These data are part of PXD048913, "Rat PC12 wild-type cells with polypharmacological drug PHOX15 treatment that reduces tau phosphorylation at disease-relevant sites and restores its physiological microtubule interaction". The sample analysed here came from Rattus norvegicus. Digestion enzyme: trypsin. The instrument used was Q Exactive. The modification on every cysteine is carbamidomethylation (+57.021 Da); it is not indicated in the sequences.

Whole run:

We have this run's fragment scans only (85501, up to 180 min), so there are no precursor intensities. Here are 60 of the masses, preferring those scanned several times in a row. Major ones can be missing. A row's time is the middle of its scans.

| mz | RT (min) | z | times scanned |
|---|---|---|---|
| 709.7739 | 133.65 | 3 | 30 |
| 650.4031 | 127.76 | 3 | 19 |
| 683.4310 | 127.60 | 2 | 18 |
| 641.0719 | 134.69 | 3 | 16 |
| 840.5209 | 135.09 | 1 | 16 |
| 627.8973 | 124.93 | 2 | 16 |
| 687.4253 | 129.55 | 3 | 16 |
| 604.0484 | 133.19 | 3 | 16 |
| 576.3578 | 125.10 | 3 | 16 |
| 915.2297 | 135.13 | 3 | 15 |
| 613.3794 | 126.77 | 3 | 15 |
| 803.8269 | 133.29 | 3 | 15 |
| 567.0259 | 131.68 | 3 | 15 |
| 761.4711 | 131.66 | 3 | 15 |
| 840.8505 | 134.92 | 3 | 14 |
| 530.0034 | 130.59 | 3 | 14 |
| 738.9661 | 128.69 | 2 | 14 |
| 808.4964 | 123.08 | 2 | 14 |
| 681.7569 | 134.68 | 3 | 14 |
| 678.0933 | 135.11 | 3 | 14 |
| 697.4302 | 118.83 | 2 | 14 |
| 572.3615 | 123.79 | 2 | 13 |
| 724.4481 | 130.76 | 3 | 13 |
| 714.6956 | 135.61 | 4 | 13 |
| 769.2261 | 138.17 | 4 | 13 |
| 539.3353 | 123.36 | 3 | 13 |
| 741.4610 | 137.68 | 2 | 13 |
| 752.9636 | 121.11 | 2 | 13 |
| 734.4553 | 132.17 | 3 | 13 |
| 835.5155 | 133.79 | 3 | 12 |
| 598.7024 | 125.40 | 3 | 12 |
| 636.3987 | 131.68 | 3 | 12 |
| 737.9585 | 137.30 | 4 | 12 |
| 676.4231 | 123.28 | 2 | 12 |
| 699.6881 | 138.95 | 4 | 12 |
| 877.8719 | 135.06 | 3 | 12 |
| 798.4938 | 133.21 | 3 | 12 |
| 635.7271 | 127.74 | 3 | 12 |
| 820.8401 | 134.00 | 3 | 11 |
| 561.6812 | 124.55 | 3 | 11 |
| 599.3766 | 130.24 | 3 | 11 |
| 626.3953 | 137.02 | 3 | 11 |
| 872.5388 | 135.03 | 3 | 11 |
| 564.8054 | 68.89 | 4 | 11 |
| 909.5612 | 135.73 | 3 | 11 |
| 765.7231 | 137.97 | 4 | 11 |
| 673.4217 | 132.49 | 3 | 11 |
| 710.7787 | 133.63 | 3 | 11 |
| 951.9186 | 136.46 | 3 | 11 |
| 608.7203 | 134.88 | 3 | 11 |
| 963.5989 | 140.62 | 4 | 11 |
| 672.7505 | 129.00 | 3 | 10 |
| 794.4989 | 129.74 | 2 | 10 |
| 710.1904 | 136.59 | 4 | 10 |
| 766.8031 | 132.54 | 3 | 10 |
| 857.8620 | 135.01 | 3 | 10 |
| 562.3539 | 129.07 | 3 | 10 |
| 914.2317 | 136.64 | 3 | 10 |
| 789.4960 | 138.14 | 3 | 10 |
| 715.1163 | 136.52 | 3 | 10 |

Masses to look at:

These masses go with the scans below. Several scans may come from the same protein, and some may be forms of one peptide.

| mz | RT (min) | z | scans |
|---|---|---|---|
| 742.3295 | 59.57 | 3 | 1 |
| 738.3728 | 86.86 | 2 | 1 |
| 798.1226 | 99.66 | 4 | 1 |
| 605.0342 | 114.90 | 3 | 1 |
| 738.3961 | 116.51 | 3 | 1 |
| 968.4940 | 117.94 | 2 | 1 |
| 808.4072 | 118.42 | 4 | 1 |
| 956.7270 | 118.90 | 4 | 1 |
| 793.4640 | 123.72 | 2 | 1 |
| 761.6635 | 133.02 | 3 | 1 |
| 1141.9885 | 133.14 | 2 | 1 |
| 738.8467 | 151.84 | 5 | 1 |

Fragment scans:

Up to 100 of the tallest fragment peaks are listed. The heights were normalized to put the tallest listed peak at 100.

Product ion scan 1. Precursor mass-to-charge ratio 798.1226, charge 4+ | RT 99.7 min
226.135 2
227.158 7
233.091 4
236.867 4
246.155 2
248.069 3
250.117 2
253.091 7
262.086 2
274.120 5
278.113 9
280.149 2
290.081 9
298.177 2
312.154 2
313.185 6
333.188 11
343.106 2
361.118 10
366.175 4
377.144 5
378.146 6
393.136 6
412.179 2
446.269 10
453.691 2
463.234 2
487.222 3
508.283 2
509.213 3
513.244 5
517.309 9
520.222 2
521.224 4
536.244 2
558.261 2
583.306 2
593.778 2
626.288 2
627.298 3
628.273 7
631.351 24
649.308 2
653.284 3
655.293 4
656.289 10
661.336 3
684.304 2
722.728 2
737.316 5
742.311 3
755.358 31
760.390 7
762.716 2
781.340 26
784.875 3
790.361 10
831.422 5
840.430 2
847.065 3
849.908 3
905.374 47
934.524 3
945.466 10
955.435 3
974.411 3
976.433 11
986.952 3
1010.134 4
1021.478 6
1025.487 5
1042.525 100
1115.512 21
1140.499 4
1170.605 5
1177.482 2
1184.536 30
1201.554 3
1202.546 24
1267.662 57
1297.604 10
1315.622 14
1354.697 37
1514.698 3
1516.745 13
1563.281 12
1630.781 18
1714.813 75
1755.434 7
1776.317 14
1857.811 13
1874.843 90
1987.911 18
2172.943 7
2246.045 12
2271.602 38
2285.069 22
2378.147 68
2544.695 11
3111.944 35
Best hit: YNDFLHDPLSLCEACSPKPNAENAISAR - 99%
Fragment assignments: 246.155 y2; 248.069 CS internal; 250.117 a2; 253.091 HD internal; 262.086 CE-CO internal; 274.120 LC internal; 278.113 b2; 290.081 CE internal; 298.177 PLS internal; 313.185 SPK internal; 333.188 y3; 343.106 CEA-H2O internal; 361.118 CEA internal; 366.175 LHD internal; 377.144 NDF internal; 393.136 b3; 412.179 PNAE internal; 446.269 y4; 508.283 PKPNA internal; 513.244 y10-NH3(2+); 517.309 y5; 558.261 b9(2+); 631.351 y6; 649.308 b11-H2O(2+); 653.284 b5; 760.390 y7; 784.875 y15-NH3(2+); 790.361 b6; 831.422 y8; 905.374 b7; 945.466 y9; 1025.487 y10-NH3; 1042.525 y10; 1115.512 b9; 1170.605 y11; 1184.536 b10-H2O; 1202.546 b10; 1267.662 y12; 1297.604 b11-H2O; 1315.622 b11; 1354.697 y13; 1714.813 y16; 1857.811 y17-NH3; 1874.843 y17; 1987.911 y18; 2285.069 y21

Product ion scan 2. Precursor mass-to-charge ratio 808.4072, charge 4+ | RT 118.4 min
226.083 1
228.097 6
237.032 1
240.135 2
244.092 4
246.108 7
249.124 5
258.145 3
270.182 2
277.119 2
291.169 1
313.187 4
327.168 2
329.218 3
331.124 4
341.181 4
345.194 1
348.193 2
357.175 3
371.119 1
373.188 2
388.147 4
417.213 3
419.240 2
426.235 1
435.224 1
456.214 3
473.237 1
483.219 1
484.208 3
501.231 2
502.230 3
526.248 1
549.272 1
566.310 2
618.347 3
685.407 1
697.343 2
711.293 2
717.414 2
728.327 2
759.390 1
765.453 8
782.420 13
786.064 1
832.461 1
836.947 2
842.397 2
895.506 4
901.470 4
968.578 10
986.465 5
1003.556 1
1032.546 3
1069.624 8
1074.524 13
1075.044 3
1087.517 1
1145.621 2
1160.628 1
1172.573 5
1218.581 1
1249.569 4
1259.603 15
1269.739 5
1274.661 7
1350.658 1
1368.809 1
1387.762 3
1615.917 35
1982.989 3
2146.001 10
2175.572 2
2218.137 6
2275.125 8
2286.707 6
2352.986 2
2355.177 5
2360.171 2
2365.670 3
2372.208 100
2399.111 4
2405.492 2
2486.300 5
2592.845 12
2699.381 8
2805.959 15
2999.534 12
Best hit: SGTIGSNELPGAFEAAGFHLNQHIYSMIIR - 90%
Fragment assignments: 228.097 b3-H2O; 240.135 IGS-H2O internal; 246.108 b3; 258.145 IGS internal; 331.124 SNE internal; 341.181 b4-H2O; 357.175 NEL internal; 373.188 PGAF internal; 388.147 GSNE internal; 502.230 PGAFE internal; 728.327 b8-H2O; 782.420 y6; 842.397 b9-NH3; 895.506 y7; 1032.546 y8; 1160.628 y9; 1274.661 y10; 1387.762 y11; 1982.989 y17-NH3; 2218.137 y19; 2275.125 y20; 2355.177 y21-NH3; 2372.208 y21

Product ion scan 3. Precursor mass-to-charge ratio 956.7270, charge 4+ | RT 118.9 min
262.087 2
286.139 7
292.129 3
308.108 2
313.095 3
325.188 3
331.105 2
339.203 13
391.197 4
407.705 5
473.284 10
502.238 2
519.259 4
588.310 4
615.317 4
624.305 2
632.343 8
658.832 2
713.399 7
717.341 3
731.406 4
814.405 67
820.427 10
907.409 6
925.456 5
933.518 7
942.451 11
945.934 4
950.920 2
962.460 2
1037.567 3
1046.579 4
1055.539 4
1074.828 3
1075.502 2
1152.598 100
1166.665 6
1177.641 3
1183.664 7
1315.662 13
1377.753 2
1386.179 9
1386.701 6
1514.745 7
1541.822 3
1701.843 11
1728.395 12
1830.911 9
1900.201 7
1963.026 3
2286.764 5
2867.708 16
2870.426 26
Best hit: QVYQIVKPLNPNFCFLQCTSAYPLQPEDANLR - 90%
Fragment assignments: 262.087 CT internal; 292.129 YQ internal; 308.108 FC internal; 325.188 PLN internal; 339.203 PLQ internal; 391.197 b3; 407.705 y7(2+); 473.284 y4; 502.238 b4-NH3; 519.259 b4; 588.310 y5; 615.317 b5-NH3; 632.343 b5; 713.399 b6-H2O; 717.341 y6; 731.406 b6; 814.405 y7; 942.451 y8; 1055.539 y9; 1152.598 y10; 1166.665 b10-NH3; 1183.664 b10; 1315.662 y11; 1377.753 b12-NH3; 1386.701 y12; 1541.822 b13; 1830.911 b15-H2O

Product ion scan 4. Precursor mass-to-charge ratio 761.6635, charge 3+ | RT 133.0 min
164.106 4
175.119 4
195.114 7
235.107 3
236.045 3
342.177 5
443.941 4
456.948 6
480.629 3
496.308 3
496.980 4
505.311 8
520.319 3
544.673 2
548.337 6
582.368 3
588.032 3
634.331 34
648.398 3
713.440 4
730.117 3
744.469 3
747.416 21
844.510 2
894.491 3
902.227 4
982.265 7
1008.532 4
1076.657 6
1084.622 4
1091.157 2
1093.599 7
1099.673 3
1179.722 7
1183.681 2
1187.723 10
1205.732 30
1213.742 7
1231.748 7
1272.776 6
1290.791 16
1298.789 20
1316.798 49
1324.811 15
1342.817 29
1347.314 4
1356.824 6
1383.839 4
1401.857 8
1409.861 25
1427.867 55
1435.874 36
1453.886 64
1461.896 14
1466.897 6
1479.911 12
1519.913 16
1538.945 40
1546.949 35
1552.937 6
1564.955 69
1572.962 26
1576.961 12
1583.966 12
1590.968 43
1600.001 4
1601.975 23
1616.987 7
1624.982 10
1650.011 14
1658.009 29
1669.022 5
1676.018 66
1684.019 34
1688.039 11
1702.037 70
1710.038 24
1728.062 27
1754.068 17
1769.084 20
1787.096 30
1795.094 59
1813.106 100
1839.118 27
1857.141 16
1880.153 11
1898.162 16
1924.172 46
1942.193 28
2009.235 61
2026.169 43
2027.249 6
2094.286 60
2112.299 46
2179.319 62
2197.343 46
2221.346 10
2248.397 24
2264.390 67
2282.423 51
Best hit: YSDETGNMDFDNFISCLVR - 90%
Fragment assignments: 175.119 y1; 634.331 y5; 747.416 y6; 894.491 y7; 1008.532 y8

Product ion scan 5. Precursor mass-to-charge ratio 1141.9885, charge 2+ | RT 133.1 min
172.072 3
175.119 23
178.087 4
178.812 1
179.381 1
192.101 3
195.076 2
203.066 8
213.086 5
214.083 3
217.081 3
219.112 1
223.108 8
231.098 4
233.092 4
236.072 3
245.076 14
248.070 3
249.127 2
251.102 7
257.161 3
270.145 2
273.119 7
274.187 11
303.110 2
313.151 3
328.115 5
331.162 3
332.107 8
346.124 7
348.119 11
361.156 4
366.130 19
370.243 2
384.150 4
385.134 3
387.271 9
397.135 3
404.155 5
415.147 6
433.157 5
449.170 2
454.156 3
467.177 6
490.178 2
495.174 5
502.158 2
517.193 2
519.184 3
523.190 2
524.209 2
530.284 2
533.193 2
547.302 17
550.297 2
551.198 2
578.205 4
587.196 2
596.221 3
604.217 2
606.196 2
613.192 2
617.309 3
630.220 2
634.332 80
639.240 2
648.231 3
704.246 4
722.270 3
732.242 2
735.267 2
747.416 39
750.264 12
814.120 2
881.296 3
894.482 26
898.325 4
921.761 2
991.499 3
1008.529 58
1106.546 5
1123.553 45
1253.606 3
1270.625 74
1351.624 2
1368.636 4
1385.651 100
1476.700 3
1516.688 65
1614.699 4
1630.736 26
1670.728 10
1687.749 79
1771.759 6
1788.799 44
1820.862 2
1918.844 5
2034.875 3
The same neutral mass as scan 4, in a different charge state and at about the same time. The peaks in common include scan 4's y1, y5, y6, y7 and y8.
Best hit: YSDETGNMDFDNFISCLVR - 99%
Fragment assignments: 172.072 GN internal; 175.119 y1; 203.066 SD internal; 213.086 ET-H2O internal; 217.081 DE-CO internal; 223.108 a2; 231.098 ET internal; 233.092 b2-H2O; 245.076 DE internal; 248.070 SC internal; 251.102 b2; 257.161 y2-NH3; 273.119 TGN internal; 274.187 y2; 303.110 GNM internal; 328.115 DET-H2O internal; 332.107 SDE internal; 346.124 DET internal; 348.119 b3-H2O; 361.156 ISC internal; 366.130 b3; 370.243 y3-NH3; 387.271 y3; 433.157 SDET internal; 467.177 a4; 495.174 b4; 547.302 y4; 578.205 b5-H2O; 596.221 b5; 617.309 y5-NH3; 634.332 y5; 747.416 y6; 750.264 b7-NH3; 881.296 b8-NH3; 894.482 y7; 898.325 b8; 991.499 y8-NH3; 1008.529 y8; 1123.553 y9; 1253.606 y10-NH3; 1270.625 y10; 1368.636 y11-NH3; 1385.651 y11; 1516.688 y12; 1630.736 y13; 1670.728 y14-NH3; 1687.749 y14; 1771.759 y15-NH3; 1788.799 y15

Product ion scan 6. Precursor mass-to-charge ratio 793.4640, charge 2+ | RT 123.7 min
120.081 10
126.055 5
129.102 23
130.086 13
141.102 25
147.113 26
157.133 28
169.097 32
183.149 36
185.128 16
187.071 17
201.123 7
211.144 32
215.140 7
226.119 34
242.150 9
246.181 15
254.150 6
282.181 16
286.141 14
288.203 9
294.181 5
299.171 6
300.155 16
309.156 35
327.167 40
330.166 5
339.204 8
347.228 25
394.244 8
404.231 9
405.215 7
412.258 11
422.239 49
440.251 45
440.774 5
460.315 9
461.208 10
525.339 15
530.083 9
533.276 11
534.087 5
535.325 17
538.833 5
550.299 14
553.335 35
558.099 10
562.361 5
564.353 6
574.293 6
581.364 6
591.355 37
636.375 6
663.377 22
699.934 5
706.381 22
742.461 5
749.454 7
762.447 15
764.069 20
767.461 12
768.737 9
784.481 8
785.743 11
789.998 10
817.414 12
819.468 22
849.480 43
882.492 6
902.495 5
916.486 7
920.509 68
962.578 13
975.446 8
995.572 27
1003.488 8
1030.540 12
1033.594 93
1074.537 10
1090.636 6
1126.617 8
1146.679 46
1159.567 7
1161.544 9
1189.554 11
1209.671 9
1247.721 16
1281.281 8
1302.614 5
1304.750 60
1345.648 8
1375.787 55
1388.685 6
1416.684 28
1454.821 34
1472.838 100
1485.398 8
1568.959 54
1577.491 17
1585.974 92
Best hit: IPAGTILTLDMLTVK - 99%
Fragment assignments: 129.102 y1-H2O; 130.086 y1-NH3; 141.102 PA-CO internal; 147.113 y1; 169.097 PA internal; 183.149 a2; 201.123 TV internal; 211.144 b2; 215.140 TI internal; 226.119 PAG internal; 246.181 y2; 282.181 b3; 327.167 PAGT internal; 330.166 TLD internal; 339.204 b4; 347.228 y3; 412.258 a5; 422.239 b5-H2O; 440.251 b5; 460.315 y4; 461.208 TLDM internal; 525.339 a6; 535.325 b6-H2O; 553.335 b6; 591.355 y5; 706.381 y6; 749.454 b8-H2O; 767.461 b8; 819.468 y7; 902.495 y8-H2O; 920.509 y8; 995.572 b10; 1033.594 y9; 1126.617 b11; 1146.679 y10; 1247.721 y11; 1304.750 y12; 1375.787 y13; 1454.821 y14-H2O; 1472.838 y14
Further peaks fit a co-eluting peptide: AIDALREFNEEGALSVLQQFK (3+), giving 185.128 b2; 294.181 y2; 300.155 b3; 550.299 y4; 762.447 y6; 849.480 y7; 916.486 b8; 1159.567 b10; 1416.684 b13

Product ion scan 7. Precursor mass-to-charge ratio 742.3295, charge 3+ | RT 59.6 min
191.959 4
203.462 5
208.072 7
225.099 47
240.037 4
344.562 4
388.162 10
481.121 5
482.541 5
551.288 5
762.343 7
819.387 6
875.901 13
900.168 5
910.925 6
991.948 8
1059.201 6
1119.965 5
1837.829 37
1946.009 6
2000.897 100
Best hit: SHYSNIEANESEEERQFR - 60%
Fragment assignments: 225.099 b2; 388.162 b3; 762.343 y12(2+); 875.901 y14(2+); 991.948 y16-H2O(2+); 1837.829 y15; 2000.897 y16

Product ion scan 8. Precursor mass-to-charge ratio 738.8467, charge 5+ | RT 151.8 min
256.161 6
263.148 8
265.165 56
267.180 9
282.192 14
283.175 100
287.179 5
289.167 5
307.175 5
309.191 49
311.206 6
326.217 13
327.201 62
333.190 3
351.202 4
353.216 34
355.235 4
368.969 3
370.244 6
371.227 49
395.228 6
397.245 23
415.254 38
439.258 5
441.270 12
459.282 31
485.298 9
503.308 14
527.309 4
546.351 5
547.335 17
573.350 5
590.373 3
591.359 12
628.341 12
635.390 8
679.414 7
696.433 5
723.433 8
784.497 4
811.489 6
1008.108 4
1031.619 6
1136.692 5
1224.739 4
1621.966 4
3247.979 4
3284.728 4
Best hit: no confident match

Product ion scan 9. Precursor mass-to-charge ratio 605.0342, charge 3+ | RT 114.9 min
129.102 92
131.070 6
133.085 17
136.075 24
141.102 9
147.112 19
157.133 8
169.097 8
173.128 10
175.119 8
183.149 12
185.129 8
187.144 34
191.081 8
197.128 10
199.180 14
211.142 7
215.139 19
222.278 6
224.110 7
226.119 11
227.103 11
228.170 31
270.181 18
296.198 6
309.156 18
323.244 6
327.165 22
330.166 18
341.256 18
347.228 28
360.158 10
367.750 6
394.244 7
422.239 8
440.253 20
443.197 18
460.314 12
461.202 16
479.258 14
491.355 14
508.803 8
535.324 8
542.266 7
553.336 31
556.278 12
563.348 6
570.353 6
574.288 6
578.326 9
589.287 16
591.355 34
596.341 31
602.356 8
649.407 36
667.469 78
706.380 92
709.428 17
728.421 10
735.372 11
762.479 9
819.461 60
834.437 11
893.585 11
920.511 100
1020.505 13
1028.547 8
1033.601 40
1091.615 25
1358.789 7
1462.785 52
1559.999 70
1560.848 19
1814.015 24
Compared with scan 6, the neutral mass is about 227.17 Da heavier. Recurring here: that scan's y1, y3, y4, y5, y6, y7, y8 and y9.
Best hit: VKIPAGTILTLDMLTVK - 99%
Fragment assignments: 129.102 y1-H2O; 147.112 y1; 211.142 b2-NH3; 226.119 PAG internal; 228.170 b2; 323.244 b3-H2O; 327.165 PAGT internal; 330.166 TLD internal; 341.256 b3; 347.228 y3; 360.158 LDM internal; 440.253 PAGTI internal; 460.314 y4; 553.336 PAGTIL internal; 591.355 y5; 649.407 b7-H2O; 706.380 y6; 728.421 y14-NH3(2+); 762.479 b8-H2O; 819.461 y7; 893.585 b9; 920.511 y8; 1033.601 y9

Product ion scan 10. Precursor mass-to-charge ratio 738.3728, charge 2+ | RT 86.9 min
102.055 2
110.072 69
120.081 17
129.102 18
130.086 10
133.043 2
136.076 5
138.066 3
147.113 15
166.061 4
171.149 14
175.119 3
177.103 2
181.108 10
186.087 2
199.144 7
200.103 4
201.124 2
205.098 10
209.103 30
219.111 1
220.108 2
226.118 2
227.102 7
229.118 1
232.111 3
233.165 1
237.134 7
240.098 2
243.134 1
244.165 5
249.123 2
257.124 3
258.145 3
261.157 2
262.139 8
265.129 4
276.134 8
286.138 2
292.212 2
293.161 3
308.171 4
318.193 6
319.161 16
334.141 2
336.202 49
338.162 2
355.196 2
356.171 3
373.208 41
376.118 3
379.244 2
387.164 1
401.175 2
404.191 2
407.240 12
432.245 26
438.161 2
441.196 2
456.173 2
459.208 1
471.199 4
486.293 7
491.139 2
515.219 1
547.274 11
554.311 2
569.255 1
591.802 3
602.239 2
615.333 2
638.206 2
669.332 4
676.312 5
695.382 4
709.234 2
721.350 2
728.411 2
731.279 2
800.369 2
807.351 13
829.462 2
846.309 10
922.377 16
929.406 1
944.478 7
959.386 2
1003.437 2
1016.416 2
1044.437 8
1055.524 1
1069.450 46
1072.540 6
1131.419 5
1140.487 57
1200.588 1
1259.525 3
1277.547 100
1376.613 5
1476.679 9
Best hit: FGAQQDTIEIPEK - 99%
Fragment assignments: 102.055 immonium E; 120.081 immonium F; 129.102 y1-H2O; 130.086 y1-NH3; 147.113 y1; 177.103 a2; 205.098 b2; 258.145 y2-H2O; 276.134 b3; 355.196 y3-H2O; 373.208 y3; 387.164 b4-NH3; 404.191 b4; 486.293 y4; 515.219 b5-NH3; 591.802 y10-H2O(2+); 615.333 y5; 728.411 y6; 829.462 y7; 944.478 y8; 1055.524 y9-NH3; 1072.540 y9; 1200.588 b11
Further peaks fit a co-eluting peptide: VVHAFDMEDLGDK (2+), giving 199.144 b2; 262.139 y2; 319.161 y3; 336.202 b3; 407.240 b4; 432.245 y4; 547.274 y5; 554.311 b5; 669.332 b6; 676.312 y6; 800.369 b7; 807.351 y7; 922.377 y8; 1044.437 b9; 1069.450 y9; 1140.487 y10; 1277.547 y11; 1376.613 y12

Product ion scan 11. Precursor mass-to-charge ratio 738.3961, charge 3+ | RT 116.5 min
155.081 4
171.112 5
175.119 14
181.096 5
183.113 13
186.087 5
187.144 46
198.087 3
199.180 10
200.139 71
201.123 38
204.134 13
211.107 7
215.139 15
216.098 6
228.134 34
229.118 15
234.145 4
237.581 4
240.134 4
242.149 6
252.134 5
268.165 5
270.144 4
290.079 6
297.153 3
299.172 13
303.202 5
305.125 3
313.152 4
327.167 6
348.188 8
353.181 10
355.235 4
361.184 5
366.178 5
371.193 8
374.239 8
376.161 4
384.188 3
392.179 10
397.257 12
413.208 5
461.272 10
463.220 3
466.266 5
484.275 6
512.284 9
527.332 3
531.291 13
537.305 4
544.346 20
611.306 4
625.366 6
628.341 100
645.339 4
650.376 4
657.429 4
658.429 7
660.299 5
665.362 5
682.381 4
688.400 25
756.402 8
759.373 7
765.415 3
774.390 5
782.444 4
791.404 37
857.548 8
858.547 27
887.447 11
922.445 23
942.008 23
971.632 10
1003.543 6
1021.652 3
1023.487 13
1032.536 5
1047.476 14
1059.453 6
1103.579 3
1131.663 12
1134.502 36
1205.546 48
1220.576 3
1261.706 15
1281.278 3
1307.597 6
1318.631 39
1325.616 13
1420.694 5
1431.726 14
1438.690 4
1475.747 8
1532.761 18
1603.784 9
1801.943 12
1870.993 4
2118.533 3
Best hit: QLLAQQLGAESADSIGAVLNSK - 90%
Fragment assignments: 234.145 y2; 242.149 b2; 348.188 y3; 355.235 b3; 461.272 y4; 537.305 b5-NH3; 665.362 b6-NH3; 688.400 y7; 1003.543 y10
Further peaks fit a co-eluting peptide: DLYANTVLSGGTTMYPGIADR (3+), giving 175.119 y1; 229.118 b2; 361.184 y3; 392.179 b3; 463.220 b4; 531.291 y5; 628.341 y6; 791.404 y7; 922.445 y8; 1023.487 y9; 1325.616 y13

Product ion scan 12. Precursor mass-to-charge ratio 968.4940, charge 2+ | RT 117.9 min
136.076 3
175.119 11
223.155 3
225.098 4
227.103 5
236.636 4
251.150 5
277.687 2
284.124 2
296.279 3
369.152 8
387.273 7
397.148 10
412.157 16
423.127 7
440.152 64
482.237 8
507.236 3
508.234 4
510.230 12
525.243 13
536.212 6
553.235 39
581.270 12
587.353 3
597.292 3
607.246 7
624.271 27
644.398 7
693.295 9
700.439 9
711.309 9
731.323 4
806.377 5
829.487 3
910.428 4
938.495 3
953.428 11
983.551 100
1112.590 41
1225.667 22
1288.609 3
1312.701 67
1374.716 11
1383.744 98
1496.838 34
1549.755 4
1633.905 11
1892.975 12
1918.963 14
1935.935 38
Best hit: [Carbamyl]-GSDHLASLEPGELAELVR - 85%
Fragment assignments: 175.119 y1; 223.155 HL-CO internal; 227.103 EP internal; 251.150 HL internal; 284.124 EPG internal; 387.273 y3; 412.157 a4; 440.152 b4; 525.243 a5; 553.235 b5; 587.353 y5; 624.271 b6; 693.295 b7-H2O; 700.439 y6; 711.309 b7; 806.377 b8-H2O; 829.487 y7; 953.428 b9; 983.551 y9; 1112.590 y10; 1225.667 y11; 1312.701 y12; 1383.744 y13; 1496.838 y14; 1633.905 y15

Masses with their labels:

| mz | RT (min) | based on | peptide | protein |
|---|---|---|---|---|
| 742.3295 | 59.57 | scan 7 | SHYSNIEANESEEERQFR (uncertain) | Capns1, if the peptide is right |
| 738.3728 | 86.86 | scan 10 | FGAQQDTIEIPEK | Mcm2 |
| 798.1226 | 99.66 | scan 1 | YNDFLHDPLSLCEACSPKPNAENAISAR | Plbd2 |
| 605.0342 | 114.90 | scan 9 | VKIPAGTILTLDMLTVK | Nans |
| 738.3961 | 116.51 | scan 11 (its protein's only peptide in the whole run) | QLLAQQLGAESADSIGAVLNSK | Mettl14 (rests on one peptide) |
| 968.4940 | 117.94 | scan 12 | [Carbamyl]-GSDHLASLEPGELAELVR | Nans |
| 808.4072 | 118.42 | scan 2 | SGTIGSNELPGAFEAAGFHLNQHIYSMIIR | Capns1 |
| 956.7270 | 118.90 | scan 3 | QVYQIVKPLNPNFCFLQCTSAYPLQPEDANLR | Nans |
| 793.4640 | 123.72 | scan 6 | IPAGTILTLDMLTVK | Nans |
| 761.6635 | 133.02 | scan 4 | YSDETGNMDFDNFISCLVR | Capns1 |
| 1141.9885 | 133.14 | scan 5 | YSDETGNMDFDNFISCLVR | Capns1 |
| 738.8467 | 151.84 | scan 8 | no label | - |

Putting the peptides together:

- Scans 2, 4 and 5: 2 peptides of Calpain small subunit 1 (Capns1, Q64537). These scans cover residues 188-217 and 219-237 of its 270 residues. Scan 7 may belong here too.
- Scans 3, 6, 9 and 12: 4 peptides of N-acetylneuraminate-9-phosphate synthase (Nans, A0A8I6GKW3). These scans cover residues 167-198, 247-264 and 299-315 of its 363 residues.